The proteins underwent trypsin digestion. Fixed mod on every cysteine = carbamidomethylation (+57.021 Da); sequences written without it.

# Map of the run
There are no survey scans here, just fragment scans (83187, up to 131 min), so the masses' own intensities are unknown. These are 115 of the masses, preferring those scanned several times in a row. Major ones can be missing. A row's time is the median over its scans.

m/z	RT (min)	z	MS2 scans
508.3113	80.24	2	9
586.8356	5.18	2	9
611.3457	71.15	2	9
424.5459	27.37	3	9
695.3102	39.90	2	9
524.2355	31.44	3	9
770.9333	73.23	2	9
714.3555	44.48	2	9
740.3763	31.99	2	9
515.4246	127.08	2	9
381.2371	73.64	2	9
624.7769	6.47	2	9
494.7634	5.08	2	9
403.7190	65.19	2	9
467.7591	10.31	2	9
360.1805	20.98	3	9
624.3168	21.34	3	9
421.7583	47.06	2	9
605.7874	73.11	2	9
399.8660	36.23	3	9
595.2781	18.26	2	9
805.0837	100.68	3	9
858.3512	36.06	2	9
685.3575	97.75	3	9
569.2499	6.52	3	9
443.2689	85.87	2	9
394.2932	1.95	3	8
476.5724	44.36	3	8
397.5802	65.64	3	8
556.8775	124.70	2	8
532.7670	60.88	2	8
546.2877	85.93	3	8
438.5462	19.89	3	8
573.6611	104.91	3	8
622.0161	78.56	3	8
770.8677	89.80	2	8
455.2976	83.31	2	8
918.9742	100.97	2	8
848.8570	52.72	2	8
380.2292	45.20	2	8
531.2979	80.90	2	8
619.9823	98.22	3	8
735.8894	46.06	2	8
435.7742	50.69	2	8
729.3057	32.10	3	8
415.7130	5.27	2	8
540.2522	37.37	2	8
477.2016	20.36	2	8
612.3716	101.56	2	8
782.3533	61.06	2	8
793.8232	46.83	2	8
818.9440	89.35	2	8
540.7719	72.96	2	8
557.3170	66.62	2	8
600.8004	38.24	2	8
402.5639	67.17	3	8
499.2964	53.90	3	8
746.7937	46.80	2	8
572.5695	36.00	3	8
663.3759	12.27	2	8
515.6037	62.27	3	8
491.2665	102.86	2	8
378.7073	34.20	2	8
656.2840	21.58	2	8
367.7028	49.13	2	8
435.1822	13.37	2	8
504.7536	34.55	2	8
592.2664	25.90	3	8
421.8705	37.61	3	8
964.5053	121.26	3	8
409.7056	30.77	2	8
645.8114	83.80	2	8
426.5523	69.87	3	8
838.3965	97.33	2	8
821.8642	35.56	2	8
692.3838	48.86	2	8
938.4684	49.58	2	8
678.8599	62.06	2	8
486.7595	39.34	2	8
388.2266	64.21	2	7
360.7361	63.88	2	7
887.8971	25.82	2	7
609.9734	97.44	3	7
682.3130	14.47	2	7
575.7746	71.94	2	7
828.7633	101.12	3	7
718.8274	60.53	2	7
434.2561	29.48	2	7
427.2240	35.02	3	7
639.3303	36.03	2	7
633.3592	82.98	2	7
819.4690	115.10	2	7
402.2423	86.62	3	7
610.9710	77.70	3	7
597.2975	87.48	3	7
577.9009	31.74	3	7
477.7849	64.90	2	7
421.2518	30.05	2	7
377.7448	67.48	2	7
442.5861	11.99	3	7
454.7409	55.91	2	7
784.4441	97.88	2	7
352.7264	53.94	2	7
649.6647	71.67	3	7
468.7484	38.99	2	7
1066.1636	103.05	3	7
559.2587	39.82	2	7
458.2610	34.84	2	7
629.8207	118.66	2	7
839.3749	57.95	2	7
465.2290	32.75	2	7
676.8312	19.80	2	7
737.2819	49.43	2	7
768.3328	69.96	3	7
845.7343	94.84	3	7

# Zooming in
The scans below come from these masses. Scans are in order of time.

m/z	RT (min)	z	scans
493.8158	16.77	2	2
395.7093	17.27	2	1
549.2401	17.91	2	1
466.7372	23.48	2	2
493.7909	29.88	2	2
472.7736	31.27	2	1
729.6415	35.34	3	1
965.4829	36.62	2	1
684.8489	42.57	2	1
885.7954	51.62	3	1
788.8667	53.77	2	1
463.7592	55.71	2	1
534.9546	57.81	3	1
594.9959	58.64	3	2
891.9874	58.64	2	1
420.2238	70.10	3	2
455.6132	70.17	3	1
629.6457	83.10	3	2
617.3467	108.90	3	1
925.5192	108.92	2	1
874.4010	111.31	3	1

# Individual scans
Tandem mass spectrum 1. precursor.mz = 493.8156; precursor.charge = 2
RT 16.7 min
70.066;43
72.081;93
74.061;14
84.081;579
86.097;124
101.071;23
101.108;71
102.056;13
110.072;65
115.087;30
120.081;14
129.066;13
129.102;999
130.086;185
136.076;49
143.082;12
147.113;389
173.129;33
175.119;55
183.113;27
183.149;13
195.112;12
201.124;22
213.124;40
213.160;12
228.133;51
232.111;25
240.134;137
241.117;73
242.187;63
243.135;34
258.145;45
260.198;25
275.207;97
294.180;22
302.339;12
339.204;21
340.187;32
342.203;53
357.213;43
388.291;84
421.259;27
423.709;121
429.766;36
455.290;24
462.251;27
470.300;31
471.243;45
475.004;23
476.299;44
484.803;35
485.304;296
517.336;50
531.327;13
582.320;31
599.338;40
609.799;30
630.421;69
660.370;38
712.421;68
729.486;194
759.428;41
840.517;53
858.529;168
Interpretation: KEVIELKK
Match probability: 99%
Alternatives: n/a
Matched peaks:
70.066;43 = unassigned
72.081;93 = Imm-V
74.061;14 = unassigned
84.081;579 = Imm-K-NH3
86.097;124 = Imm-L/I
101.071;23 = unassigned
101.108;71 = a1
102.056;13 = Imm-E
110.072;65 = unassigned
115.087;30 = unassigned
120.081;14 = unassigned
129.066;13 = unassigned
129.102;999 = y1-H2O
130.086;185 = y1-NH3
136.076;49 = unassigned
143.082;12 = unassigned
147.113;389 = y1
173.129;33 = unassigned
175.119;55 = unassigned
183.113;27 = unassigned
183.149;13 = unassigned
195.112;12 = unassigned
201.124;22 = unassigned
213.124;40 = unassigned
213.160;12 = internal VI
228.133;51 = unassigned
232.111;25 = unassigned
240.134;137 = b2-H2O
241.117;73 = b2-NH3
242.187;63 = internal LK
243.135;34 = internal IE
258.145;45 = b2
260.198;25 = unassigned
275.207;97 = y2
294.180;22 = unassigned
302.339;12 = unassigned
339.204;21 = b3-H2O
340.187;32 = b3-NH3
342.203;53 = internal EVI
357.213;43 = b3
388.291;84 = y3
421.259;27 = unassigned
423.709;121 = unassigned
429.766;36 = y7^2
455.290;24 = unassigned
462.251;27 = unassigned
470.300;31 = b4
471.243;45 = internal EVIE
475.004;23 = unassigned
476.299;44 = unassigned
484.803;35 = unassigned
485.304;296 = precursor-NH3^2
517.336;50 = y4
531.327;13 = unassigned
582.320;31 = unassigned
599.338;40 = b5
609.799;30 = unassigned
630.421;69 = y5
660.370;38 = unassigned
712.421;68 = b6
729.486;194 = y6
759.428;41 = unassigned
840.517;53 = b7
858.529;168 = y7

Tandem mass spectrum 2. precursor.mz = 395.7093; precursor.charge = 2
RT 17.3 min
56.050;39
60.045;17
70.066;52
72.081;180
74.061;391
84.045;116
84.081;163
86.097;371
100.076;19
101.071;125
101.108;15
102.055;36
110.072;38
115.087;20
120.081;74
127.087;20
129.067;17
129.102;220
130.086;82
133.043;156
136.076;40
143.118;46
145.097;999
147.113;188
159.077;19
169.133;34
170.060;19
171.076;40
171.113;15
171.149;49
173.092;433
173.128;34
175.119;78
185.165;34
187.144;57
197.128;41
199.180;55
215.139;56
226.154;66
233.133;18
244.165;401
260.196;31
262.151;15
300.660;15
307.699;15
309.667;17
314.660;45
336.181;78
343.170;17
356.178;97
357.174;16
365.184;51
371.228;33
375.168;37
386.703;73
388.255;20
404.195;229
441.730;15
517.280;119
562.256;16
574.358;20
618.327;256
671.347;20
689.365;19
Interpretation: TATLCPK
Match probability: 99%
Alternatives: n/a
Matched peaks:
56.050;39 = unassigned
60.045;17 = unassigned
70.066;52 = Imm-P
72.081;180 = unassigned
74.061;391 = a1
84.045;116 = unassigned
84.081;163 = Imm-K-NH3
86.097;371 = Imm-L/I
100.076;19 = unassigned
101.071;125 = unassigned
101.108;15 = Imm-K
102.055;36 = unassigned
110.072;38 = unassigned
115.087;20 = unassigned
120.081;74 = unassigned
127.087;20 = unassigned
129.067;17 = unassigned
129.102;220 = y1-H2O
130.086;82 = y1-NH3
133.043;156 = Imm-C(cam)
136.076;40 = unassigned
143.118;46 = unassigned
145.097;999 = a2
147.113;188 = y1
159.077;19 = unassigned
169.133;34 = unassigned
170.060;19 = unassigned
171.076;40 = unassigned
171.113;15 = unassigned
171.149;49 = unassigned
173.092;433 = b2
173.128;34 = unassigned
175.119;78 = unassigned
185.165;34 = unassigned
187.144;57 = internal TL-CO
197.128;41 = internal TL-H2O
199.180;55 = unassigned
215.139;56 = internal TL
226.154;66 = y2-H2O
233.133;18 = unassigned
244.165;401 = y2
260.196;31 = unassigned
262.151;15 = unassigned
300.660;15 = y5-H2O^2
307.699;15 = unassigned
309.667;17 = y5^2
314.660;45 = unassigned
336.181;78 = y6-H2O^2
343.170;17 = unassigned
356.178;97 = unassigned
357.174;16 = unassigned
365.184;51 = unassigned
371.228;33 = unassigned
375.168;37 = internal TLC
386.703;73 = precursor-H2O^2
388.255;20 = unassigned
404.195;229 = y3
441.730;15 = unassigned
517.280;119 = y4
562.256;16 = unassigned
574.358;20 = unassigned
618.327;256 = y5
671.347;20 = y6-H2O
689.365;19 = y6

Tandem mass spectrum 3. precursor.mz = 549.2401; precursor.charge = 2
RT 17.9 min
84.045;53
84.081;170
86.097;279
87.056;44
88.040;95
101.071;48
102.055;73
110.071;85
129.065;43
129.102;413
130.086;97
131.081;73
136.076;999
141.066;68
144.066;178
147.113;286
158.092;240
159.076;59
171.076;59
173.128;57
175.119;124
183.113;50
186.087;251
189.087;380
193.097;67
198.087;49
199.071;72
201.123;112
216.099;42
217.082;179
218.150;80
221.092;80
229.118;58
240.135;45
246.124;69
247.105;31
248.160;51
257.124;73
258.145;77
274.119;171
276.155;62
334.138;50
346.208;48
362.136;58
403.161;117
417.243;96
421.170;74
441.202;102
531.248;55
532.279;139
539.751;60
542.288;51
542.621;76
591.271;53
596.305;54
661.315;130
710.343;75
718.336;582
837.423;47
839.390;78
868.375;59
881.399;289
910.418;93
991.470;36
Interpretation: DTYGEDAQAK
Match probability: 99%
Alternatives: n/a
Matched peaks:
84.045;53 = Imm-E-H2O
84.081;170 = Imm-K-NH3
86.097;279 = unassigned
87.056;44 = unassigned
88.040;95 = a1
101.071;48 = Imm-Q
102.055;73 = Imm-E
110.071;85 = unassigned
129.065;43 = unassigned
129.102;413 = y1-H2O
130.086;97 = y1-NH3
131.081;73 = unassigned
136.076;999 = Imm-Y
141.066;68 = unassigned
144.066;178 = unassigned
147.113;286 = y1
158.092;240 = unassigned
159.076;59 = unassigned
171.076;59 = unassigned
173.128;57 = unassigned
175.119;124 = unassigned
183.113;50 = unassigned
186.087;251 = unassigned
189.087;380 = a2
193.097;67 = internal YG-CO
198.087;49 = unassigned
199.071;72 = b2-H2O
201.123;112 = y2-NH3
216.099;42 = unassigned
217.082;179 = b2
218.150;80 = y2
221.092;80 = internal YG
229.118;58 = unassigned
240.135;45 = unassigned
246.124;69 = unassigned
247.105;31 = unassigned
248.160;51 = unassigned
257.124;73 = unassigned
258.145;77 = unassigned
274.119;171 = unassigned
276.155;62 = unassigned
334.138;50 = unassigned
346.208;48 = y3
362.136;58 = b3-H2O
403.161;117 = unassigned
417.243;96 = y4
421.170;74 = unassigned
441.202;102 = y8^2
531.248;55 = unassigned
532.279;139 = unassigned
539.751;60 = unassigned
542.288;51 = unassigned
542.621;76 = unassigned
591.271;53 = unassigned
596.305;54 = unassigned
661.315;130 = y6
710.343;75 = unassigned
718.336;582 = y7
837.423;47 = unassigned
839.390;78 = unassigned
868.375;59 = unassigned
881.399;289 = y8
910.418;93 = unassigned
991.470;36 = unassigned

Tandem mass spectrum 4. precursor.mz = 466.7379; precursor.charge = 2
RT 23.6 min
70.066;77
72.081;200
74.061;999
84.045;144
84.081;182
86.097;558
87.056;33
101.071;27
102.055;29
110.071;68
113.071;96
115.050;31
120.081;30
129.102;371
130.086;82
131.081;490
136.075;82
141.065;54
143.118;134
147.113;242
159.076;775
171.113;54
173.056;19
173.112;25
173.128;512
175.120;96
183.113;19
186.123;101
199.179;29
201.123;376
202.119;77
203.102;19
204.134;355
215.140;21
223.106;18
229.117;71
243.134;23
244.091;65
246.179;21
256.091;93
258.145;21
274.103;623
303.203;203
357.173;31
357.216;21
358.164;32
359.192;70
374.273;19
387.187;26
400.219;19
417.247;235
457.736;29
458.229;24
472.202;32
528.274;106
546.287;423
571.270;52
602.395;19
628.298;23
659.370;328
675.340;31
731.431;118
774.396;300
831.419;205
Interpretation: TGDIENVGK
Match probability: 99%
Alternatives: n/a
Matched peaks:
70.066;77 = unassigned
72.081;200 = Imm-V
74.061;999 = a1
84.045;144 = Imm-E-H2O
84.081;182 = Imm-K-NH3
86.097;558 = Imm-L/I
87.056;33 = Imm-N
101.071;27 = unassigned
102.055;29 = Imm-E
110.071;68 = unassigned
113.071;96 = unassigned
115.050;31 = unassigned
120.081;30 = unassigned
129.102;371 = y1-H2O
130.086;82 = y1-NH3
131.081;490 = a2
136.075;82 = unassigned
141.065;54 = b2-H2O
143.118;134 = unassigned
147.113;242 = y1
159.076;775 = b2
171.113;54 = unassigned
173.056;19 = internal GD
173.112;25 = unassigned
173.128;512 = unassigned
175.120;96 = unassigned
183.113;19 = unassigned
186.123;101 = y2-H2O
199.179;29 = unassigned
201.123;376 = internal DI-CO
202.119;77 = unassigned
203.102;19 = unassigned
204.134;355 = y2
215.140;21 = internal IE-CO
223.106;18 = unassigned
229.117;71 = internal DI
243.134;23 = internal IE
244.091;65 = internal EN
246.179;21 = unassigned
256.091;93 = b3-H2O
258.145;21 = unassigned
274.103;623 = b3
303.203;203 = y3
357.173;31 = unassigned
357.216;21 = unassigned
358.164;32 = unassigned
359.192;70 = a4
374.273;19 = unassigned
387.187;26 = b4
400.219;19 = y4-NH3
417.247;235 = y4
457.736;29 = precursor-H2O^2
458.229;24 = precursor-NH3^2
472.202;32 = internal DIEN
528.274;106 = y5-H2O
546.287;423 = y5
571.270;52 = unassigned
602.395;19 = unassigned
628.298;23 = unassigned
659.370;328 = y6
675.340;31 = unassigned
731.431;118 = unassigned
774.396;300 = y7
831.419;205 = y8

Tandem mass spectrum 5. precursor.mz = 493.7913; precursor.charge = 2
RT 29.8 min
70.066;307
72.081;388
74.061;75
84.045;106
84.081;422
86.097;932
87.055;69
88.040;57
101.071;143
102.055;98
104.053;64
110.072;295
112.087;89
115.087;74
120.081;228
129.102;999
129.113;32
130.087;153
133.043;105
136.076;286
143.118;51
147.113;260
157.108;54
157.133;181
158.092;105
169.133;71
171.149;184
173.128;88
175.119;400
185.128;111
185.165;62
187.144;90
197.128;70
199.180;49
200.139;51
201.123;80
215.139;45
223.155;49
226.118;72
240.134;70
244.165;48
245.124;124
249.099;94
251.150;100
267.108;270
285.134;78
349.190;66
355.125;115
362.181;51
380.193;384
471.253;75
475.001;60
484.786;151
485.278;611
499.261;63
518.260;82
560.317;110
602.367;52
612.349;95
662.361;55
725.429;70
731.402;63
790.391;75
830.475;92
Interpretation: RVENILSR
Match probability: 99%
Alternatives: n/a
Matched peaks:
70.066;307 = unassigned
72.081;388 = Imm-V
74.061;75 = unassigned
84.045;106 = Imm-E-H2O
84.081;422 = unassigned
86.097;932 = Imm-L/I
87.055;69 = Imm-N
88.040;57 = unassigned
101.071;143 = unassigned
102.055;98 = Imm-E
104.053;64 = unassigned
110.072;295 = unassigned
112.087;89 = Imm-R-NH3
115.087;74 = unassigned
120.081;228 = unassigned
129.102;999 = unassigned
129.113;32 = a1
130.087;153 = unassigned
133.043;105 = unassigned
136.076;286 = unassigned
143.118;51 = unassigned
147.113;260 = unassigned
157.108;54 = y1-H2O
157.133;181 = unassigned
158.092;105 = y1-NH3
169.133;71 = unassigned
171.149;184 = unassigned
173.128;88 = unassigned
175.119;400 = y1
185.128;111 = unassigned
185.165;62 = unassigned
187.144;90 = unassigned
197.128;70 = unassigned
199.180;49 = unassigned
200.139;51 = unassigned
201.123;80 = unassigned
215.139;45 = unassigned
223.155;49 = unassigned
226.118;72 = unassigned
240.134;70 = unassigned
244.165;48 = unassigned
245.124;124 = y2-NH3
249.099;94 = unassigned
251.150;100 = unassigned
267.108;270 = unassigned
285.134;78 = unassigned
349.190;66 = unassigned
355.125;115 = unassigned
362.181;51 = unassigned
380.193;384 = unassigned
471.253;75 = unassigned
475.001;60 = unassigned
484.786;151 = precursor-H2O^2
485.278;611 = precursor-NH3^2
499.261;63 = b4
518.260;82 = unassigned
560.317;110 = unassigned
602.367;52 = y5
612.349;95 = b5
662.361;55 = unassigned
725.429;70 = b6
731.402;63 = y6
790.391;75 = unassigned
830.475;92 = y7

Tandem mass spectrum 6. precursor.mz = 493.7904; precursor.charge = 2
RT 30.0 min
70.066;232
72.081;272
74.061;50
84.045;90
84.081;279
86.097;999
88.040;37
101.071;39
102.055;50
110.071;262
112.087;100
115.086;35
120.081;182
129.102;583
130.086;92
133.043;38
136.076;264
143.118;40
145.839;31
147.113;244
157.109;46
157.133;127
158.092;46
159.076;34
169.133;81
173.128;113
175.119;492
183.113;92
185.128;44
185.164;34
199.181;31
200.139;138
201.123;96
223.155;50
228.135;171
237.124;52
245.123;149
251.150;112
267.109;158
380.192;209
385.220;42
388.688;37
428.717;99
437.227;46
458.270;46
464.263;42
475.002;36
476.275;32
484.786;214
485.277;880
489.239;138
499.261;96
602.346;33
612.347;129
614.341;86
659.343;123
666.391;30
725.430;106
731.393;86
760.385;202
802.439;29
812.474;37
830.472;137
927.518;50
The same precursor as scan 5 and at about the same time. Recurring here: that scan's b4, b5, b6, y1 and y7.
Interpretation: RVENILSR
Match probability: 99%
Alternatives: n/a
Matched peaks:
70.066;232 = unassigned
72.081;272 = Imm-V
74.061;50 = unassigned
84.045;90 = Imm-E-H2O
84.081;279 = unassigned
86.097;999 = Imm-L/I
88.040;37 = unassigned
101.071;39 = unassigned
102.055;50 = Imm-E
110.071;262 = unassigned
112.087;100 = Imm-R-NH3
115.086;35 = unassigned
120.081;182 = unassigned
129.102;583 = unassigned
130.086;92 = unassigned
133.043;38 = unassigned
136.076;264 = unassigned
143.118;40 = unassigned
145.839;31 = unassigned
147.113;244 = unassigned
157.109;46 = y1-H2O
157.133;127 = unassigned
158.092;46 = y1-NH3
159.076;34 = unassigned
169.133;81 = unassigned
173.128;113 = internal LS-CO
175.119;492 = y1
183.113;92 = internal LS-H2O
185.128;44 = unassigned
185.164;34 = unassigned
199.181;31 = unassigned
200.139;138 = internal NI-CO
201.123;96 = internal LS
223.155;50 = unassigned
228.135;171 = internal NI
237.124;52 = unassigned
245.123;149 = y2-NH3
251.150;112 = unassigned
267.109;158 = unassigned
380.192;209 = unassigned
385.220;42 = b3
388.688;37 = unassigned
428.717;99 = unassigned
437.227;46 = unassigned
458.270;46 = unassigned
464.263;42 = unassigned
475.002;36 = unassigned
476.275;32 = unassigned
484.786;214 = precursor-H2O^2
485.277;880 = precursor-NH3^2
489.239;138 = unassigned
499.261;96 = b4
602.346;33 = unassigned
612.347;129 = b5
614.341;86 = unassigned
659.343;123 = unassigned
666.391;30 = unassigned
725.430;106 = b6
731.393;86 = unassigned
760.385;202 = unassigned
802.439;29 = unassigned
812.474;37 = unassigned
830.472;137 = y7
927.518;50 = unassigned

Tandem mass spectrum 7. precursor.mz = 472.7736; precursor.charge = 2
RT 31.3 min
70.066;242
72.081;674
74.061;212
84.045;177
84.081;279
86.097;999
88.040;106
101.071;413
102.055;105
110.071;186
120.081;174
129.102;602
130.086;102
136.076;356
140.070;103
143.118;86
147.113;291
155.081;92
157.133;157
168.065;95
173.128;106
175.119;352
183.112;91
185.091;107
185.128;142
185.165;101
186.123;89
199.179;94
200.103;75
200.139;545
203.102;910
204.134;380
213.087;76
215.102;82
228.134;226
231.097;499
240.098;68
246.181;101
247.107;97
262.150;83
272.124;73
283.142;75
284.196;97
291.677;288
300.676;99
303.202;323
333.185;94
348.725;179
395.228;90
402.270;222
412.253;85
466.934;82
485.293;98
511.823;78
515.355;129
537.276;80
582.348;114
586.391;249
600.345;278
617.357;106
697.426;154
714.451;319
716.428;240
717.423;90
Interpretation: TEQAIVVGK
Match probability: 99%
Alternatives: n/a
Matched peaks:
70.066;242 = unassigned
72.081;674 = Imm-V
74.061;212 = a1
84.045;177 = Imm-E-H2O
84.081;279 = Imm-K-NH3
86.097;999 = Imm-L/I
88.040;106 = unassigned
101.071;413 = Imm-Q
102.055;105 = Imm-E
110.071;186 = unassigned
120.081;174 = unassigned
129.102;602 = y1-H2O
130.086;102 = y1-NH3
136.076;356 = unassigned
140.070;103 = unassigned
143.118;86 = unassigned
147.113;291 = y1
155.081;92 = unassigned
157.133;157 = internal AI-CO
168.065;95 = unassigned
173.128;106 = unassigned
175.119;352 = unassigned
183.112;91 = unassigned
185.091;107 = unassigned
185.128;142 = internal AI
185.165;101 = unassigned
186.123;89 = y2-H2O
199.179;94 = unassigned
200.103;75 = internal QA
200.139;545 = unassigned
203.102;910 = a2
204.134;380 = y2
213.087;76 = b2-H2O
215.102;82 = unassigned
228.134;226 = unassigned
231.097;499 = b2
240.098;68 = unassigned
246.181;101 = unassigned
247.107;97 = unassigned
262.150;83 = unassigned
272.124;73 = unassigned
283.142;75 = unassigned
284.196;97 = internal AIV
291.677;288 = unassigned
300.676;99 = unassigned
303.202;323 = y3
333.185;94 = unassigned
348.725;179 = unassigned
395.228;90 = unassigned
402.270;222 = y4
412.253;85 = internal QAIV
466.934;82 = unassigned
485.293;98 = unassigned
511.823;78 = unassigned
515.355;129 = y5
537.276;80 = unassigned
582.348;114 = unassigned
586.391;249 = y6
600.345;278 = unassigned
617.357;106 = unassigned
697.426;154 = y7-NH3
714.451;319 = y7
716.428;240 = unassigned
717.423;90 = unassigned

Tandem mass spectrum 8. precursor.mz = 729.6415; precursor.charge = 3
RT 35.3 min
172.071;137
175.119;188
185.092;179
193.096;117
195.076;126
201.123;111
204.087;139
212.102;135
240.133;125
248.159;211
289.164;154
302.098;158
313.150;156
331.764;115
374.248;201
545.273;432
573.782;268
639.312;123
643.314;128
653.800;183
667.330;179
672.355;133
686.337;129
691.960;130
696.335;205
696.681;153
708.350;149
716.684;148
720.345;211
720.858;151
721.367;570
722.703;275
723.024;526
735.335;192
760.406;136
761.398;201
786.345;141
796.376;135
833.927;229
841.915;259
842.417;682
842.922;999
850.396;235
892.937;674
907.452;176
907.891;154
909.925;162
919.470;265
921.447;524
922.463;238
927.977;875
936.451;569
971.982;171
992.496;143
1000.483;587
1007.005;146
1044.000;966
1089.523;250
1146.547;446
Interpretation: unidentified

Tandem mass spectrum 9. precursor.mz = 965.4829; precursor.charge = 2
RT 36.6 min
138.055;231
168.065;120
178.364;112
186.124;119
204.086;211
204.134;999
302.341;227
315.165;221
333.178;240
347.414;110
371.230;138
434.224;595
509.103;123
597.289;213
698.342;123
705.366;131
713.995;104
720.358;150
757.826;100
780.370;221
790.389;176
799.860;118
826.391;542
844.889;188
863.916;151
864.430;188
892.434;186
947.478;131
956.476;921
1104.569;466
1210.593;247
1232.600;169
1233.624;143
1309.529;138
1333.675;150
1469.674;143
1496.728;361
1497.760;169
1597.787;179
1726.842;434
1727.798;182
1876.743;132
Interpretation: IKEYADRVEGATYTEGK
Match probability: 99%
Alternatives: n/a
Matched peaks:
138.055;231 = unassigned
168.065;120 = unassigned
178.364;112 = unassigned
186.124;119 = y2-H2O
204.086;211 = unassigned
204.134;999 = y2
302.341;227 = unassigned
315.165;221 = y3-H2O
333.178;240 = y3
347.414;110 = unassigned
371.230;138 = b3
434.224;595 = y4
509.103;123 = unassigned
597.289;213 = y5
698.342;123 = y6
705.366;131 = unassigned
713.995;104 = unassigned
720.358;150 = b6
757.826;100 = unassigned
780.370;221 = y14^2
790.389;176 = b14-H2O^2
799.860;118 = unassigned
826.391;542 = y8
844.889;188 = y15^2
863.916;151 = b15^2
864.430;188 = unassigned
892.434;186 = b16^2
947.478;131 = unassigned
956.476;921 = precursor-H2O^2
1104.569;466 = b9
1210.593;247 = y11
1232.600;169 = unassigned
1233.624;143 = unassigned
1309.529;138 = unassigned
1333.675;150 = b12
1469.674;143 = unassigned
1496.728;361 = b13
1497.760;169 = unassigned
1597.787;179 = b14
1726.842;434 = b15
1727.798;182 = unassigned
1876.743;132 = unassigned

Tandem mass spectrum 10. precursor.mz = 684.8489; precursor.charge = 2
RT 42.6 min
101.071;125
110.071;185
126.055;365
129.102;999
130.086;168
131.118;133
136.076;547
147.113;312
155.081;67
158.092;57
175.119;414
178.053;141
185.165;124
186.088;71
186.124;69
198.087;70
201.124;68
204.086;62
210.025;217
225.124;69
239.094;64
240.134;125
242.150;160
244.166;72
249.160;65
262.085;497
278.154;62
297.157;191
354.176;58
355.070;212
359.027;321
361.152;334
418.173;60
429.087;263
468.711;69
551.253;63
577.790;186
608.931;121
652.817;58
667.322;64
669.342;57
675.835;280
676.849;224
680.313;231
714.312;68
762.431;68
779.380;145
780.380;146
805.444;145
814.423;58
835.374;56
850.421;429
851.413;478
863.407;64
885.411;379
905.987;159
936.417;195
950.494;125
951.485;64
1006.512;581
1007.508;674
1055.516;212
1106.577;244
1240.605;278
Interpretation: KGQGISEMYTVR
Match probability: 99%
Alternatives: n/a
Matched peaks:
101.071;125 = Imm-Q
110.071;185 = unassigned
126.055;365 = unassigned
129.102;999 = unassigned
130.086;168 = unassigned
131.118;133 = unassigned
136.076;547 = Imm-Y
147.113;312 = unassigned
155.081;67 = unassigned
158.092;57 = y1-NH3
175.119;414 = y1
178.053;141 = unassigned
185.165;124 = unassigned
186.088;71 = unassigned
186.124;69 = b2
198.087;70 = unassigned
201.124;68 = unassigned
204.086;62 = unassigned
210.025;217 = unassigned
225.124;69 = unassigned
239.094;64 = unassigned
240.134;125 = unassigned
242.150;160 = unassigned
244.166;72 = unassigned
249.160;65 = unassigned
262.085;497 = unassigned
278.154;62 = unassigned
297.157;191 = b3-NH3
354.176;58 = b4-NH3
355.070;212 = unassigned
359.027;321 = unassigned
361.152;334 = unassigned
418.173;60 = unassigned
429.087;263 = unassigned
468.711;69 = unassigned
551.253;63 = unassigned
577.790;186 = unassigned
608.931;121 = unassigned
652.817;58 = unassigned
667.322;64 = unassigned
669.342;57 = y5
675.835;280 = precursor-H2O^2
676.849;224 = unassigned
680.313;231 = unassigned
714.312;68 = unassigned
762.431;68 = unassigned
779.380;145 = unassigned
780.380;146 = y6-H2O
805.444;145 = unassigned
814.423;58 = unassigned
835.374;56 = unassigned
850.421;429 = unassigned
851.413;478 = unassigned
863.407;64 = unassigned
885.411;379 = y7
905.987;159 = unassigned
936.417;195 = unassigned
950.494;125 = unassigned
951.485;64 = unassigned
1006.512;581 = unassigned
1007.508;674 = unassigned
1055.516;212 = y9
1106.577;244 = unassigned
1240.605;278 = y11

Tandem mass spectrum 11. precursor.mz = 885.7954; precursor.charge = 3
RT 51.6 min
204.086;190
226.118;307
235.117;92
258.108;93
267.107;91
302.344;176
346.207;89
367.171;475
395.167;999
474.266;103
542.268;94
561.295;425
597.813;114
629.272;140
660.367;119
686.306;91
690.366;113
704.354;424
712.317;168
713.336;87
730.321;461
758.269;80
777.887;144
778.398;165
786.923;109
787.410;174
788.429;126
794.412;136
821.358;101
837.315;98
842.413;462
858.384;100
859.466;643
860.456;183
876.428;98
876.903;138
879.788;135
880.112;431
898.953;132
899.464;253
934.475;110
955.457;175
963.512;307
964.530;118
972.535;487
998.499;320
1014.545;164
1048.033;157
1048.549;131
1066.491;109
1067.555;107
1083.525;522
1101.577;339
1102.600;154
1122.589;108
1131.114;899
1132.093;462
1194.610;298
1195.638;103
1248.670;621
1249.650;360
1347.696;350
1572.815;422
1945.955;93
Interpretation: GAEHPHTPQKPQVFEIAQVSQQAK
Match probability: 99%
Alternatives: n/a
Matched peaks:
204.086;190 = unassigned
226.118;307 = internal PQ
235.117;92 = internal HP
258.108;93 = b3
267.107;91 = internal EH
302.344;176 = unassigned
346.207;89 = y3
367.171;475 = a4
395.167;999 = b4
474.266;103 = y4
542.268;94 = b10^2
561.295;425 = y5
597.813;114 = unassigned
629.272;140 = b6
660.367;119 = y6
686.306;91 = unassigned
690.366;113 = unassigned
704.354;424 = b13^2
712.317;168 = b7-H2O
713.336;87 = unassigned
730.321;461 = b7
758.269;80 = unassigned
777.887;144 = b14^2
778.398;165 = y14-NH3^2
786.923;109 = y14^2
787.410;174 = unassigned
788.429;126 = y7
794.412;136 = unassigned
821.358;101 = unassigned
837.315;98 = unassigned
842.413;462 = b15^2
858.384;100 = unassigned
859.466;643 = y8
860.456;183 = unassigned
876.428;98 = unassigned
876.903;138 = unassigned
879.788;135 = precursor-H2O^3
880.112;431 = precursor-NH3^3
898.953;132 = b16^2
899.464;253 = unassigned
934.475;110 = b17^2
955.457;175 = b9
963.512;307 = y17^2
964.530;118 = unassigned
972.535;487 = y9
998.499;320 = b18^2
1014.545;164 = unassigned
1048.033;157 = b19^2
1048.549;131 = unassigned
1066.491;109 = b10-NH3
1067.555;107 = unassigned
1083.525;522 = b10
1101.577;339 = y10
1102.600;154 = unassigned
1122.589;108 = y20-NH3^2
1131.114;899 = y20^2
1132.093;462 = unassigned
1194.610;298 = unassigned
1195.638;103 = unassigned
1248.670;621 = y11
1249.650;360 = unassigned
1347.696;350 = unassigned
1572.815;422 = y14
1945.955;93 = unassigned

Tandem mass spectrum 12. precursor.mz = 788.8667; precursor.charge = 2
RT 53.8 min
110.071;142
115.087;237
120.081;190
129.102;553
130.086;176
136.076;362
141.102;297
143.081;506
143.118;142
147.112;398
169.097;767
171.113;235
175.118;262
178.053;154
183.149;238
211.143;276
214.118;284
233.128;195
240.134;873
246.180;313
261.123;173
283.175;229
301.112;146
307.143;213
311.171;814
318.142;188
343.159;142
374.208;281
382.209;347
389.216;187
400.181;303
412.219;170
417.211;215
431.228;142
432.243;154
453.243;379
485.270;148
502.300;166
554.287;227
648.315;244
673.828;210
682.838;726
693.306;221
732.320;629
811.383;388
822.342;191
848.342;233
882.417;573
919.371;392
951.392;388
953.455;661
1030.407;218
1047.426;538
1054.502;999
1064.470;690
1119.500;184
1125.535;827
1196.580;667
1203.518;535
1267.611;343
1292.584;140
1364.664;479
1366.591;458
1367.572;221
Interpretation: LPYGVQADEDDAQR
Match probability: 99%
Alternatives: n/a
Matched peaks:
110.071;142 = unassigned
115.087;237 = unassigned
120.081;190 = unassigned
129.102;553 = unassigned
130.086;176 = unassigned
136.076;362 = Imm-Y
141.102;297 = unassigned
143.081;506 = unassigned
143.118;142 = unassigned
147.112;398 = unassigned
169.097;767 = unassigned
171.113;235 = unassigned
175.118;262 = y1
178.053;154 = unassigned
183.149;238 = a2
211.143;276 = b2
214.118;284 = unassigned
233.128;195 = unassigned
240.134;873 = unassigned
246.180;313 = unassigned
261.123;173 = unassigned
283.175;229 = unassigned
301.112;146 = unassigned
307.143;213 = unassigned
311.171;814 = unassigned
318.142;188 = internal PYG
343.159;142 = unassigned
374.208;281 = b3
382.209;347 = unassigned
389.216;187 = unassigned
400.181;303 = unassigned
412.219;170 = unassigned
417.211;215 = internal PYGV
431.228;142 = b4
432.243;154 = unassigned
453.243;379 = unassigned
485.270;148 = unassigned
502.300;166 = unassigned
554.287;227 = unassigned
648.315;244 = unassigned
673.828;210 = unassigned
682.838;726 = unassigned
693.306;221 = unassigned
732.320;629 = y13^2
811.383;388 = unassigned
822.342;191 = unassigned
848.342;233 = y7
882.417;573 = unassigned
919.371;392 = y8
951.392;388 = unassigned
953.455;661 = unassigned
1030.407;218 = y9-NH3
1047.426;538 = y9
1054.502;999 = unassigned
1064.470;690 = unassigned
1119.500;184 = unassigned
1125.535;827 = unassigned
1196.580;667 = unassigned
1203.518;535 = b11
1267.611;343 = unassigned
1292.584;140 = unassigned
1364.664;479 = unassigned
1366.591;458 = y12
1367.572;221 = unassigned
Probable second peptide in the scan: AAAPAAATAAYSEADVK, charge 2, m/z 789.39; its peaks: b2 143.081, y1 147.112, b3 214.118, y2 246.180, b4 311.171, b5 382.209, y4 432.243, b6 453.243, y6 648.315, y7 811.383, y8 882.417, y9 953.455, y10 1054.502, y11 1125.535, y12 1196.580, y13 1267.611, y14 1364.664

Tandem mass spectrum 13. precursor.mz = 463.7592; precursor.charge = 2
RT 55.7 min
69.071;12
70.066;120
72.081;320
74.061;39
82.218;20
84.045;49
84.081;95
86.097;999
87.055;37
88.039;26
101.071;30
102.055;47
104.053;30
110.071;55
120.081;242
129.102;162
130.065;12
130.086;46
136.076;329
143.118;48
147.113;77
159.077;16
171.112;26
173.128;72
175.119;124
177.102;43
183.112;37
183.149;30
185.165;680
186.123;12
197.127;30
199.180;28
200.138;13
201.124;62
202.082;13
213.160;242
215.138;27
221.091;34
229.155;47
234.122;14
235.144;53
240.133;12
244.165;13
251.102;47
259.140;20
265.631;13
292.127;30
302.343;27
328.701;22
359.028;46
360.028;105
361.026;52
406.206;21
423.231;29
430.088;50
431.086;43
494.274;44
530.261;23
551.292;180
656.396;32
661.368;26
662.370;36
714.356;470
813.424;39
Interpretation: IVYGAFTR
Match probability: 99%
Alternatives: n/a
Matched peaks:
69.071;12 = unassigned
70.066;120 = unassigned
72.081;320 = Imm-V
74.061;39 = Imm-T
82.218;20 = unassigned
84.045;49 = unassigned
84.081;95 = unassigned
86.097;999 = Imm-L/I
87.055;37 = unassigned
88.039;26 = unassigned
101.071;30 = unassigned
102.055;47 = unassigned
104.053;30 = unassigned
110.071;55 = unassigned
120.081;242 = Imm-F
129.102;162 = unassigned
130.065;12 = unassigned
130.086;46 = unassigned
136.076;329 = Imm-Y
143.118;48 = unassigned
147.113;77 = unassigned
159.077;16 = unassigned
171.112;26 = unassigned
173.128;72 = unassigned
175.119;124 = y1
177.102;43 = unassigned
183.112;37 = unassigned
183.149;30 = unassigned
185.165;680 = a2
186.123;12 = unassigned
197.127;30 = unassigned
199.180;28 = unassigned
200.138;13 = unassigned
201.124;62 = unassigned
202.082;13 = unassigned
213.160;242 = b2
215.138;27 = unassigned
221.091;34 = internal YG
229.155;47 = unassigned
234.122;14 = unassigned
235.144;53 = unassigned
240.133;12 = unassigned
244.165;13 = unassigned
251.102;47 = unassigned
259.140;20 = y2-NH3
265.631;13 = unassigned
292.127;30 = internal YGA
302.343;27 = unassigned
328.701;22 = unassigned
359.028;46 = unassigned
360.028;105 = unassigned
361.026;52 = unassigned
406.206;21 = y3-NH3
423.231;29 = y3
430.088;50 = unassigned
431.086;43 = unassigned
494.274;44 = y4
530.261;23 = unassigned
551.292;180 = y5
656.396;32 = unassigned
661.368;26 = unassigned
662.370;36 = unassigned
714.356;470 = y6
813.424;39 = y7

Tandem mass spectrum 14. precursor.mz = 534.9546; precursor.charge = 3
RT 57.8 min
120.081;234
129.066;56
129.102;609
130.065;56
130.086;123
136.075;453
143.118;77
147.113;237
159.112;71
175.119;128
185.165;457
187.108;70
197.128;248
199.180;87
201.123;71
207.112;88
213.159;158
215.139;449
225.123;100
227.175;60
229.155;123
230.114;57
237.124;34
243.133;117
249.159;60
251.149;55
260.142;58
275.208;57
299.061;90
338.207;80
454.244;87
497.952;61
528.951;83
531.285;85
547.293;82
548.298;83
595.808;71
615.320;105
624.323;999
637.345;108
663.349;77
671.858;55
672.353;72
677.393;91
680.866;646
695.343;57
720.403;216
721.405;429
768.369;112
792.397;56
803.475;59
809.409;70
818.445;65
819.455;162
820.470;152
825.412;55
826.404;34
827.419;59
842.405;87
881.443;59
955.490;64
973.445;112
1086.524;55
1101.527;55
Interpretation: ELLGERELEQMKK
Match probability: 99%
Alternatives: n/a
Matched peaks:
120.081;234 = unassigned
129.066;56 = unassigned
129.102;609 = y1-H2O
130.065;56 = unassigned
130.086;123 = y1-NH3
136.075;453 = unassigned
143.118;77 = unassigned
147.113;237 = y1
159.112;71 = unassigned
175.119;128 = unassigned
185.165;457 = unassigned
187.108;70 = unassigned
197.128;248 = unassigned
199.180;87 = unassigned
201.123;71 = unassigned
207.112;88 = unassigned
213.159;158 = unassigned
215.139;449 = a2
225.123;100 = b2-H2O
227.175;60 = unassigned
229.155;123 = unassigned
230.114;57 = unassigned
237.124;34 = unassigned
243.133;117 = b2
249.159;60 = unassigned
251.149;55 = unassigned
260.142;58 = unassigned
275.208;57 = y2
299.061;90 = unassigned
338.207;80 = b3-H2O
454.244;87 = y11^3
497.952;61 = unassigned
528.951;83 = precursor-H2O^3
531.285;85 = y8^2
547.293;82 = unassigned
548.298;83 = unassigned
595.808;71 = y9^2
615.320;105 = y10-H2O^2
624.323;999 = y10^2
637.345;108 = unassigned
663.349;77 = y5
671.858;55 = y11-H2O^2
672.353;72 = y11-NH3^2
677.393;91 = unassigned
680.866;646 = y11^2
695.343;57 = unassigned
720.403;216 = unassigned
721.405;429 = unassigned
768.369;112 = unassigned
792.397;56 = unassigned
803.475;59 = unassigned
809.409;70 = b7-H2O
818.445;65 = unassigned
819.455;162 = unassigned
820.470;152 = unassigned
825.412;55 = unassigned
826.404;34 = unassigned
827.419;59 = b7
842.405;87 = unassigned
881.443;59 = unassigned
955.490;64 = unassigned
973.445;112 = unassigned
1086.524;55 = unassigned
1101.527;55 = unassigned

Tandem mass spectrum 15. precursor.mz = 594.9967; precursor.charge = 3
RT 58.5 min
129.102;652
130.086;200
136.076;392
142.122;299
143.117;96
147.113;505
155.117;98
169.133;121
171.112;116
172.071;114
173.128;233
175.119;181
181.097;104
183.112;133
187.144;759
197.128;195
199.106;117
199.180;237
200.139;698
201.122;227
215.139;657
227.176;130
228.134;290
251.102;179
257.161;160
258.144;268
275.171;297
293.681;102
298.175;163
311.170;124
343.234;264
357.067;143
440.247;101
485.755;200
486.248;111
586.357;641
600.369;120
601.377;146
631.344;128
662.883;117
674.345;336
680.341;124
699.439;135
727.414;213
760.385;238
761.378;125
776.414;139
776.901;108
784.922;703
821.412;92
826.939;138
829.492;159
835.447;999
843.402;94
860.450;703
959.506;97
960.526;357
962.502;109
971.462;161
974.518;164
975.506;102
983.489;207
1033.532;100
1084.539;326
Interpretation: ITDENRINGALPTIQK
Match probability: 99%
Alternatives: n/a
Matched peaks:
129.102;652 = y1-H2O
130.086;200 = y1-NH3
136.076;392 = unassigned
142.122;299 = unassigned
143.117;96 = unassigned
147.113;505 = y1
155.117;98 = unassigned
169.133;121 = unassigned
171.112;116 = internal PT-CO
172.071;114 = internal NG
173.128;233 = unassigned
175.119;181 = unassigned
181.097;104 = internal PT-H2O
183.112;133 = unassigned
187.144;759 = a2
197.128;195 = b2-H2O
199.106;117 = internal PT
199.180;237 = unassigned
200.139;698 = internal IN-CO
201.122;227 = unassigned
215.139;657 = b2
227.176;130 = unassigned
228.134;290 = internal IN
251.102;179 = unassigned
257.161;160 = y2-H2O
258.144;268 = y2-NH3
275.171;297 = y2
293.681;102 = y5^2
298.175;163 = unassigned
311.170;124 = unassigned
343.234;264 = unassigned
357.067;143 = unassigned
440.247;101 = internal PTIQ
485.755;200 = unassigned
486.248;111 = unassigned
586.357;641 = y5
600.369;120 = unassigned
601.377;146 = unassigned
631.344;128 = unassigned
662.883;117 = y12^2
674.345;336 = unassigned
680.341;124 = unassigned
699.439;135 = y6
727.414;213 = y13^2
760.385;238 = unassigned
761.378;125 = unassigned
776.414;139 = y14-NH3^2
776.901;108 = unassigned
784.922;703 = y14^2
821.412;92 = unassigned
826.939;138 = y15-NH3^2
829.492;159 = unassigned
835.447;999 = y15^2
843.402;94 = unassigned
860.450;703 = unassigned
959.506;97 = unassigned
960.526;357 = unassigned
962.502;109 = unassigned
971.462;161 = unassigned
974.518;164 = unassigned
975.506;102 = unassigned
983.489;207 = unassigned
1033.532;100 = unassigned
1084.539;326 = b10

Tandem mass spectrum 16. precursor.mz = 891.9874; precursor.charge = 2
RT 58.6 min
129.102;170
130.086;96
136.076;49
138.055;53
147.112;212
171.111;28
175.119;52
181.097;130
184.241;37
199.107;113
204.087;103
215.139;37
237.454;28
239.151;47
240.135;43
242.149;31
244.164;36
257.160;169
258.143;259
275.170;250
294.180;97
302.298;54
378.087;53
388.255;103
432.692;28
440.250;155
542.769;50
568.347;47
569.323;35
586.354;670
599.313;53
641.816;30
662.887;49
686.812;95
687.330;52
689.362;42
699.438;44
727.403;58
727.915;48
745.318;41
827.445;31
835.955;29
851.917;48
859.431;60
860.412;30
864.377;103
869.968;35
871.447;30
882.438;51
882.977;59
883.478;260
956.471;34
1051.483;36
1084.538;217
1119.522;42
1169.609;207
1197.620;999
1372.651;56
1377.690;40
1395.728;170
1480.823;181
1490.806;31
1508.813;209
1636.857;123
The same neutral mass as scan 15, at another charge and at about the same time. Shared peaks include scan 15's b2, b10, y1, y2, y5, y6, y12^2 and y13^2.
Interpretation: ITDENRINGALPTIQK
Match probability: 99%
Alternatives: n/a
Matched peaks:
129.102;170 = y1-H2O
130.086;96 = y1-NH3
136.076;49 = unassigned
138.055;53 = unassigned
147.112;212 = y1
171.111;28 = internal PT-CO
175.119;52 = unassigned
181.097;130 = internal PT-H2O
184.241;37 = unassigned
199.107;113 = internal PT
204.087;103 = unassigned
215.139;37 = b2
237.454;28 = unassigned
239.151;47 = unassigned
240.135;43 = unassigned
242.149;31 = internal IQ
244.164;36 = unassigned
257.160;169 = y2-H2O
258.143;259 = y2-NH3
275.170;250 = y2
294.180;97 = unassigned
302.298;54 = unassigned
378.087;53 = unassigned
388.255;103 = y3
432.692;28 = unassigned
440.250;155 = internal PTIQ
542.769;50 = b10^2
568.347;47 = y5-H2O
569.323;35 = y5-NH3
586.354;670 = y5
599.313;53 = b11^2
641.816;30 = unassigned
662.887;49 = y12^2
686.812;95 = unassigned
687.330;52 = unassigned
689.362;42 = b13-H2O^2
699.438;44 = y6
727.403;58 = y13^2
727.915;48 = unassigned
745.318;41 = unassigned
827.445;31 = unassigned
835.955;29 = unassigned
851.917;48 = unassigned
859.431;60 = unassigned
860.412;30 = unassigned
864.377;103 = unassigned
869.968;35 = unassigned
871.447;30 = unassigned
882.438;51 = unassigned
882.977;59 = precursor-H2O^2
883.478;260 = precursor-NH3^2
956.471;34 = b8
1051.483;36 = unassigned
1084.538;217 = b10
1119.522;42 = unassigned
1169.609;207 = unassigned
1197.620;999 = b11
1372.651;56 = unassigned
1377.690;40 = unassigned
1395.728;170 = b13
1480.823;181 = unassigned
1490.806;31 = b14-H2O
1508.813;209 = b14
1636.857;123 = b15

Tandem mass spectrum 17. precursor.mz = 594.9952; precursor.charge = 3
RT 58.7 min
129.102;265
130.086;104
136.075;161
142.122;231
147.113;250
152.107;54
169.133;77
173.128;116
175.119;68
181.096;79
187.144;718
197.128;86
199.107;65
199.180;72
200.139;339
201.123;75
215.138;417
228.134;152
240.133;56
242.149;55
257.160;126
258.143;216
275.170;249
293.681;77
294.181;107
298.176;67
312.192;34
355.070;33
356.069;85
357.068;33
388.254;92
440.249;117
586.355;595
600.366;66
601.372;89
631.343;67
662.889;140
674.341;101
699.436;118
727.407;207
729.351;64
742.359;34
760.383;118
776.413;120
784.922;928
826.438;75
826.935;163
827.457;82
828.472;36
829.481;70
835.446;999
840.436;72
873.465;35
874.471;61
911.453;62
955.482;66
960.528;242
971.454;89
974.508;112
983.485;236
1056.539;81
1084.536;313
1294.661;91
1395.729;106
The same neutral mass as scan 16, in a different charge state and at about the same time. Shared peaks include scan 16's b13, y1, y2, y3, y5, y6, y12^2 and y13^2.
Interpretation: ITDENRINGALPTIQK
Match probability: 99%
Alternatives: n/a
Matched peaks:
129.102;265 = y1-H2O
130.086;104 = y1-NH3
136.075;161 = unassigned
142.122;231 = unassigned
147.113;250 = y1
152.107;54 = unassigned
169.133;77 = unassigned
173.128;116 = unassigned
175.119;68 = unassigned
181.096;79 = internal PT-H2O
187.144;718 = a2
197.128;86 = b2-H2O
199.107;65 = internal PT
199.180;72 = unassigned
200.139;339 = internal IN-CO
201.123;75 = unassigned
215.138;417 = b2
228.134;152 = internal IN
240.133;56 = unassigned
242.149;55 = internal IQ
257.160;126 = y2-H2O
258.143;216 = y2-NH3
275.170;249 = y2
293.681;77 = y5^2
294.181;107 = internal LPT-H2O
298.176;67 = unassigned
312.192;34 = internal LPT
355.070;33 = unassigned
356.069;85 = unassigned
357.068;33 = unassigned
388.254;92 = y3
440.249;117 = internal PTIQ
586.355;595 = y5
600.366;66 = unassigned
601.372;89 = unassigned
631.343;67 = unassigned
662.889;140 = y12^2
674.341;101 = unassigned
699.436;118 = y6
727.407;207 = y13^2
729.351;64 = b6
742.359;34 = unassigned
760.383;118 = unassigned
776.413;120 = y14-NH3^2
784.922;928 = y14^2
826.438;75 = y15-H2O^2
826.935;163 = y15-NH3^2
827.457;82 = unassigned
828.472;36 = unassigned
829.481;70 = unassigned
835.446;999 = y15^2
840.436;72 = unassigned
873.465;35 = unassigned
874.471;61 = unassigned
911.453;62 = unassigned
955.482;66 = unassigned
960.528;242 = unassigned
971.454;89 = unassigned
974.508;112 = unassigned
983.485;236 = unassigned
1056.539;81 = a10
1084.536;313 = b10
1294.661;91 = unassigned
1395.729;106 = b13

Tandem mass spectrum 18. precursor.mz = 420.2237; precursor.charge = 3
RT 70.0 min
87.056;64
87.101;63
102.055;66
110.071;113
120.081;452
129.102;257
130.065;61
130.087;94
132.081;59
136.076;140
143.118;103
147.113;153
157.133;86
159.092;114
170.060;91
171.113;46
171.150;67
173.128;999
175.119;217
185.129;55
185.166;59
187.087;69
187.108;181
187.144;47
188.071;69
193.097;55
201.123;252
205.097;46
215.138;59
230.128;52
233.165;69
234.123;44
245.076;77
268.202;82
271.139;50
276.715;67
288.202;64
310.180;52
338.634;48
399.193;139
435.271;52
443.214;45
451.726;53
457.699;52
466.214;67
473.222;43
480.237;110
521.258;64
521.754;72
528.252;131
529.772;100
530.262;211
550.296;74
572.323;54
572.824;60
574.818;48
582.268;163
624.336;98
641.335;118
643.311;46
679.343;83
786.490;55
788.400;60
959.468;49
Interpretation: SIVGNFLEHSR
Match probability: 99%
Alternatives: n/a
Matched peaks:
87.056;64 = Imm-N
87.101;63 = unassigned
102.055;66 = Imm-E
110.071;113 = Imm-H
120.081;452 = Imm-F
129.102;257 = unassigned
130.065;61 = unassigned
130.087;94 = unassigned
132.081;59 = unassigned
136.076;140 = unassigned
143.118;103 = unassigned
147.113;153 = unassigned
157.133;86 = unassigned
159.092;114 = unassigned
170.060;91 = unassigned
171.113;46 = unassigned
171.150;67 = unassigned
173.128;999 = a2
175.119;217 = y1
185.129;55 = unassigned
185.166;59 = unassigned
187.087;69 = unassigned
187.108;181 = unassigned
187.144;47 = unassigned
188.071;69 = unassigned
193.097;55 = unassigned
201.123;252 = b2
205.097;46 = unassigned
215.138;59 = unassigned
230.128;52 = unassigned
233.165;69 = unassigned
234.123;44 = unassigned
245.076;77 = unassigned
268.202;82 = unassigned
271.139;50 = internal VGN
276.715;67 = unassigned
288.202;64 = unassigned
310.180;52 = unassigned
338.634;48 = unassigned
399.193;139 = unassigned
435.271;52 = unassigned
443.214;45 = y7-NH3^2
451.726;53 = y7^2
457.699;52 = unassigned
466.214;67 = unassigned
473.222;43 = unassigned
480.237;110 = y8^2
521.258;64 = y9-NH3^2
521.754;72 = unassigned
528.252;131 = y4
529.772;100 = y9^2
530.262;211 = unassigned
550.296;74 = unassigned
572.323;54 = unassigned
572.824;60 = unassigned
574.818;48 = unassigned
582.268;163 = unassigned
624.336;98 = unassigned
641.335;118 = y5
643.311;46 = unassigned
679.343;83 = unassigned
786.490;55 = unassigned
788.400;60 = y6
959.468;49 = y8

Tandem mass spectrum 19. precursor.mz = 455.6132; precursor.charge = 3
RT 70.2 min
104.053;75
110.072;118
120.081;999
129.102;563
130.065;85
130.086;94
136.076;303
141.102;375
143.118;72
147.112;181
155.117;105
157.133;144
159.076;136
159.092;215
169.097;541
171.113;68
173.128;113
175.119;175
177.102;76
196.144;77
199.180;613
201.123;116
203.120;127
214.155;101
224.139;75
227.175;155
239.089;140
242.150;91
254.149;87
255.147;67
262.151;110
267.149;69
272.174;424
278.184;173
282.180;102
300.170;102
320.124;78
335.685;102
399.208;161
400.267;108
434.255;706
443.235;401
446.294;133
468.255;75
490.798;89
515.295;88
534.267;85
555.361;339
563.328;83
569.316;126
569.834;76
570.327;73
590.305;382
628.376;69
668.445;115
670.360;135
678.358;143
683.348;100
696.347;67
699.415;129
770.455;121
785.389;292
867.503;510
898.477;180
Interpretation: LLSALPAALDKPR
Match probability: 99%
Alternatives: n/a
Matched peaks:
104.053;75 = unassigned
110.072;118 = unassigned
120.081;999 = unassigned
129.102;563 = unassigned
130.065;85 = unassigned
130.086;94 = unassigned
136.076;303 = unassigned
141.102;375 = unassigned
143.118;72 = unassigned
147.112;181 = unassigned
155.117;105 = unassigned
157.133;144 = unassigned
159.076;136 = unassigned
159.092;215 = unassigned
169.097;541 = unassigned
171.113;68 = unassigned
173.128;113 = unassigned
175.119;175 = y1
177.102;76 = unassigned
196.144;77 = unassigned
199.180;613 = a2
201.123;116 = unassigned
203.120;127 = unassigned
214.155;101 = unassigned
224.139;75 = unassigned
227.175;155 = b2
239.089;140 = unassigned
242.150;91 = unassigned
254.149;87 = unassigned
255.147;67 = y2-NH3
262.151;110 = unassigned
267.149;69 = unassigned
272.174;424 = y2
278.184;173 = unassigned
282.180;102 = internal ALP
300.170;102 = unassigned
320.124;78 = unassigned
335.685;102 = unassigned
399.208;161 = unassigned
400.267;108 = y3
434.255;706 = y8^2
443.235;401 = unassigned
446.294;133 = unassigned
468.255;75 = unassigned
490.798;89 = y9^2
515.295;88 = y4
534.267;85 = unassigned
555.361;339 = unassigned
563.328;83 = unassigned
569.316;126 = unassigned
569.834;76 = y11^2
570.327;73 = unassigned
590.305;382 = unassigned
628.376;69 = y5
668.445;115 = unassigned
670.360;135 = unassigned
678.358;143 = unassigned
683.348;100 = unassigned
696.347;67 = unassigned
699.415;129 = y6
770.455;121 = y7
785.389;292 = unassigned
867.503;510 = y8
898.477;180 = unassigned

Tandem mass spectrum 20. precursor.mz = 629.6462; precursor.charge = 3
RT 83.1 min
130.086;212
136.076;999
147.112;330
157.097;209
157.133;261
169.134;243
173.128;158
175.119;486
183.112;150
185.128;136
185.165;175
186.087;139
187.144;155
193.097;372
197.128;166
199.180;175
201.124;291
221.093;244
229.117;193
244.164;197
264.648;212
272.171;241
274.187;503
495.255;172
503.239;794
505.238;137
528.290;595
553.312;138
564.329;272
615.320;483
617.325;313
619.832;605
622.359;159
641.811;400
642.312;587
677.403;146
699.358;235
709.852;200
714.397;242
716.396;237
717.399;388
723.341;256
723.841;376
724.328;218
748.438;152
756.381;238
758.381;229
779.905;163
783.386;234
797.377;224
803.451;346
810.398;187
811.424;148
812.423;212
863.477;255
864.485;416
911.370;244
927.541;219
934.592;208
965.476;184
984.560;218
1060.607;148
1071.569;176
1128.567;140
Interpretation: NAHMNVDELDALFNKR
Match probability: 90%
Alternatives: n/a
Matched peaks:
130.086;212 = unassigned
136.076;999 = unassigned
147.112;330 = unassigned
157.097;209 = unassigned
157.133;261 = unassigned
169.134;243 = unassigned
173.128;158 = unassigned
175.119;486 = y1
183.112;150 = unassigned
185.128;136 = unassigned
185.165;175 = unassigned
186.087;139 = b2
187.144;155 = unassigned
193.097;372 = unassigned
197.128;166 = unassigned
199.180;175 = unassigned
201.124;291 = unassigned
221.093;244 = unassigned
229.117;193 = unassigned
244.164;197 = unassigned
264.648;212 = unassigned
272.171;241 = unassigned
274.187;503 = unassigned
495.255;172 = unassigned
503.239;794 = unassigned
505.238;137 = unassigned
528.290;595 = unassigned
553.312;138 = y9^2
564.329;272 = y4
615.320;483 = unassigned
617.325;313 = unassigned
619.832;605 = unassigned
622.359;159 = unassigned
641.811;400 = unassigned
642.312;587 = unassigned
677.403;146 = y5
699.358;235 = unassigned
709.852;200 = unassigned
714.397;242 = unassigned
716.396;237 = unassigned
717.399;388 = unassigned
723.341;256 = unassigned
723.841;376 = unassigned
724.328;218 = unassigned
748.438;152 = y6
756.381;238 = unassigned
758.381;229 = unassigned
779.905;163 = unassigned
783.386;234 = unassigned
797.377;224 = unassigned
803.451;346 = unassigned
810.398;187 = unassigned
811.424;148 = unassigned
812.423;212 = unassigned
863.477;255 = y7
864.485;416 = unassigned
911.370;244 = b8
927.541;219 = unassigned
934.592;208 = unassigned
965.476;184 = unassigned
984.560;218 = unassigned
1060.607;148 = unassigned
1071.569;176 = unassigned
1128.567;140 = unassigned

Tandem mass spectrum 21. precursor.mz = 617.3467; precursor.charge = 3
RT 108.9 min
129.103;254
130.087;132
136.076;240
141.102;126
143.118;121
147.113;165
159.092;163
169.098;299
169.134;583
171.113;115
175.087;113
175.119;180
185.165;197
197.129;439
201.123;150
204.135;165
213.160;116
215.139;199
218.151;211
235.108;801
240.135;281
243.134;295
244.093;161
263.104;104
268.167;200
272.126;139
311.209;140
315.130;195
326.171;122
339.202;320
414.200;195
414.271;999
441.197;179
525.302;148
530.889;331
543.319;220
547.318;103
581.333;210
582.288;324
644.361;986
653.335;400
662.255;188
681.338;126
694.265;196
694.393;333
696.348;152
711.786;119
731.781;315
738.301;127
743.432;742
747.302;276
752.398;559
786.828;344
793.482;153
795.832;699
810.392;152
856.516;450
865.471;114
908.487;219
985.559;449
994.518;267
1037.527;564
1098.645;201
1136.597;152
Interpretation: VGDAAPAAVIELVTEPVAK
Match probability: 99%
Alternatives: n/a
Matched peaks:
129.103;254 = a2
130.087;132 = y1-NH3
136.076;240 = unassigned
141.102;126 = internal AP-CO
143.118;121 = internal AV-CO
147.113;165 = y1
159.092;163 = unassigned
169.098;299 = internal AP
169.134;583 = internal PV-CO
171.113;115 = internal AV
175.087;113 = unassigned
175.119;180 = unassigned
185.165;197 = internal VI-CO
197.129;439 = internal PV
201.123;150 = y2-NH3
204.135;165 = unassigned
213.160;116 = internal VI
215.139;199 = internal IE-CO
218.151;211 = y2
235.108;801 = unassigned
240.135;281 = internal AAP
243.134;295 = internal IE
244.093;161 = internal GDA
263.104;104 = unassigned
268.167;200 = internal PVA
272.126;139 = b3
311.209;140 = unassigned
315.130;195 = internal GDAA
326.171;122 = internal EPV
339.202;320 = internal PAAV
414.200;195 = b5
414.271;999 = y4
441.197;179 = unassigned
525.302;148 = y5-H2O
530.889;331 = unassigned
543.319;220 = y5
547.318;103 = unassigned
581.333;210 = internal PAAVIE
582.288;324 = b7
644.361;986 = y6
653.335;400 = b8
662.255;188 = unassigned
681.338;126 = unassigned
694.265;196 = unassigned
694.393;333 = unassigned
696.348;152 = unassigned
711.786;119 = unassigned
731.781;315 = unassigned
738.301;127 = unassigned
743.432;742 = y7
747.302;276 = unassigned
752.398;559 = b9
786.828;344 = unassigned
793.482;153 = unassigned
795.832;699 = unassigned
810.392;152 = unassigned
856.516;450 = y8
865.471;114 = b10
908.487;219 = unassigned
985.559;449 = y9
994.518;267 = b11
1037.527;564 = unassigned
1098.645;201 = y10
1136.597;152 = unassigned

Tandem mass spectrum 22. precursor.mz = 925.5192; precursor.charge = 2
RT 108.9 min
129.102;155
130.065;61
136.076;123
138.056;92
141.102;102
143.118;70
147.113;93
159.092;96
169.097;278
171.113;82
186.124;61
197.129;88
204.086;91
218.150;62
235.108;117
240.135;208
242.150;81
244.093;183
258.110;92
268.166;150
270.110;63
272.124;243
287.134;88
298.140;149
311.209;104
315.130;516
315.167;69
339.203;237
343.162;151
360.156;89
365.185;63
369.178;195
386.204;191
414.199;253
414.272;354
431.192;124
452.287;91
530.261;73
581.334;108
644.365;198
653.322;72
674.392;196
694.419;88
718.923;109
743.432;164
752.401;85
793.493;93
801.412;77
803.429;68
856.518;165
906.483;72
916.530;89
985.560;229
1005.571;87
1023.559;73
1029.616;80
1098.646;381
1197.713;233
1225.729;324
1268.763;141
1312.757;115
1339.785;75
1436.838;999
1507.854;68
The same neutral mass as scan 21, in a different charge state and at about the same time. Shared peaks include scan 21's y1, y2, y4, y6, y7, y8, y9 and y10.
Interpretation: VGDAAPAAVIELVTEPVAK
Match probability: 99%
Alternatives: n/a
Matched peaks:
129.102;155 = a2
130.065;61 = unassigned
136.076;123 = unassigned
138.056;92 = unassigned
141.102;102 = internal AP-CO
143.118;70 = internal AV-CO
147.113;93 = y1
159.092;96 = unassigned
169.097;278 = internal AP
171.113;82 = internal AV
186.124;61 = unassigned
197.129;88 = internal PV
204.086;91 = unassigned
218.150;62 = y2
235.108;117 = unassigned
240.135;208 = internal AAP
242.150;81 = internal AAV
244.093;183 = internal GDA
258.110;92 = internal DAA
268.166;150 = internal PVA
270.110;63 = unassigned
272.124;243 = b3
287.134;88 = unassigned
298.140;149 = unassigned
311.209;104 = unassigned
315.130;516 = internal GDAA
315.167;69 = a4
339.203;237 = internal PAAV
343.162;151 = b4
360.156;89 = unassigned
365.185;63 = unassigned
369.178;195 = unassigned
386.204;191 = a5
414.199;253 = b5
414.272;354 = y4
431.192;124 = unassigned
452.287;91 = internal PAAVI
530.261;73 = unassigned
581.334;108 = internal PAAVIE
644.365;198 = y6
653.322;72 = b8
674.392;196 = unassigned
694.419;88 = unassigned
718.923;109 = y14^2
743.432;164 = y7
752.401;85 = b9
793.493;93 = unassigned
801.412;77 = unassigned
803.429;68 = unassigned
856.518;165 = y8
906.483;72 = unassigned
916.530;89 = unassigned
985.560;229 = y9
1005.571;87 = unassigned
1023.559;73 = unassigned
1029.616;80 = unassigned
1098.646;381 = y10
1197.713;233 = y11
1225.729;324 = unassigned
1268.763;141 = unassigned
1312.757;115 = unassigned
1339.785;75 = y13
1436.838;999 = y14
1507.854;68 = unassigned

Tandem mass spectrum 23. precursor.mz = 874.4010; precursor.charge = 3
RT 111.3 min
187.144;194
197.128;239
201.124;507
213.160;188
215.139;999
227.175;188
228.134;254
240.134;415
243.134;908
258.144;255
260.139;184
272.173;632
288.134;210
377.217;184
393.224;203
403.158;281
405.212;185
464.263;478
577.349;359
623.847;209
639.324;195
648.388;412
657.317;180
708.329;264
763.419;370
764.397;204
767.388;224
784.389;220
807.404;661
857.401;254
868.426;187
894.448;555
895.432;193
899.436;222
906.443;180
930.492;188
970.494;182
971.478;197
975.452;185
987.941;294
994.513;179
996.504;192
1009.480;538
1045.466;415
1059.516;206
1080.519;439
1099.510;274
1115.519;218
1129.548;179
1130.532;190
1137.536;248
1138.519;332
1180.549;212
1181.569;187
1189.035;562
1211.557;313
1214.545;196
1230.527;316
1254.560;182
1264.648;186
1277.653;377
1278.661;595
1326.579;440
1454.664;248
Interpretation: no reliable match

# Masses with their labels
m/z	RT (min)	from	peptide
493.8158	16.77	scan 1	KEVIELKK
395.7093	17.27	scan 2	TATLCPK
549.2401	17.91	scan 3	DTYGEDAQAK
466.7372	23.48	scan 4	TGDIENVGK
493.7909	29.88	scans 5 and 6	RVENILSR
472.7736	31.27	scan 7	TEQAIVVGK
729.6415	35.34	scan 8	no label
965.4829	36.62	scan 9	IKEYADRVEGATYTEGK
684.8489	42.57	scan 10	KGQGISEMYTVR
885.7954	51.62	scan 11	GAEHPHTPQKPQVFEIAQVSQQAK
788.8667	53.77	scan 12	LPYGVQADEDDAQR
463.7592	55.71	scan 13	IVYGAFTR
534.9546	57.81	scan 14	ELLGERELEQMKK
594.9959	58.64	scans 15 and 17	ITDENRINGALPTIQK
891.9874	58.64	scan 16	ITDENRINGALPTIQK
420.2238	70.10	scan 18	SIVGNFLEHSR
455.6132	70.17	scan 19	LLSALPAALDKPR
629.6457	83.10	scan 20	NAHMNVDELDALFNKR
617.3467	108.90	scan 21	VGDAAPAAVIELVTEPVAK
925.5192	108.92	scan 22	VGDAAPAAVIELVTEPVAK
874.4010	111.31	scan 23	no label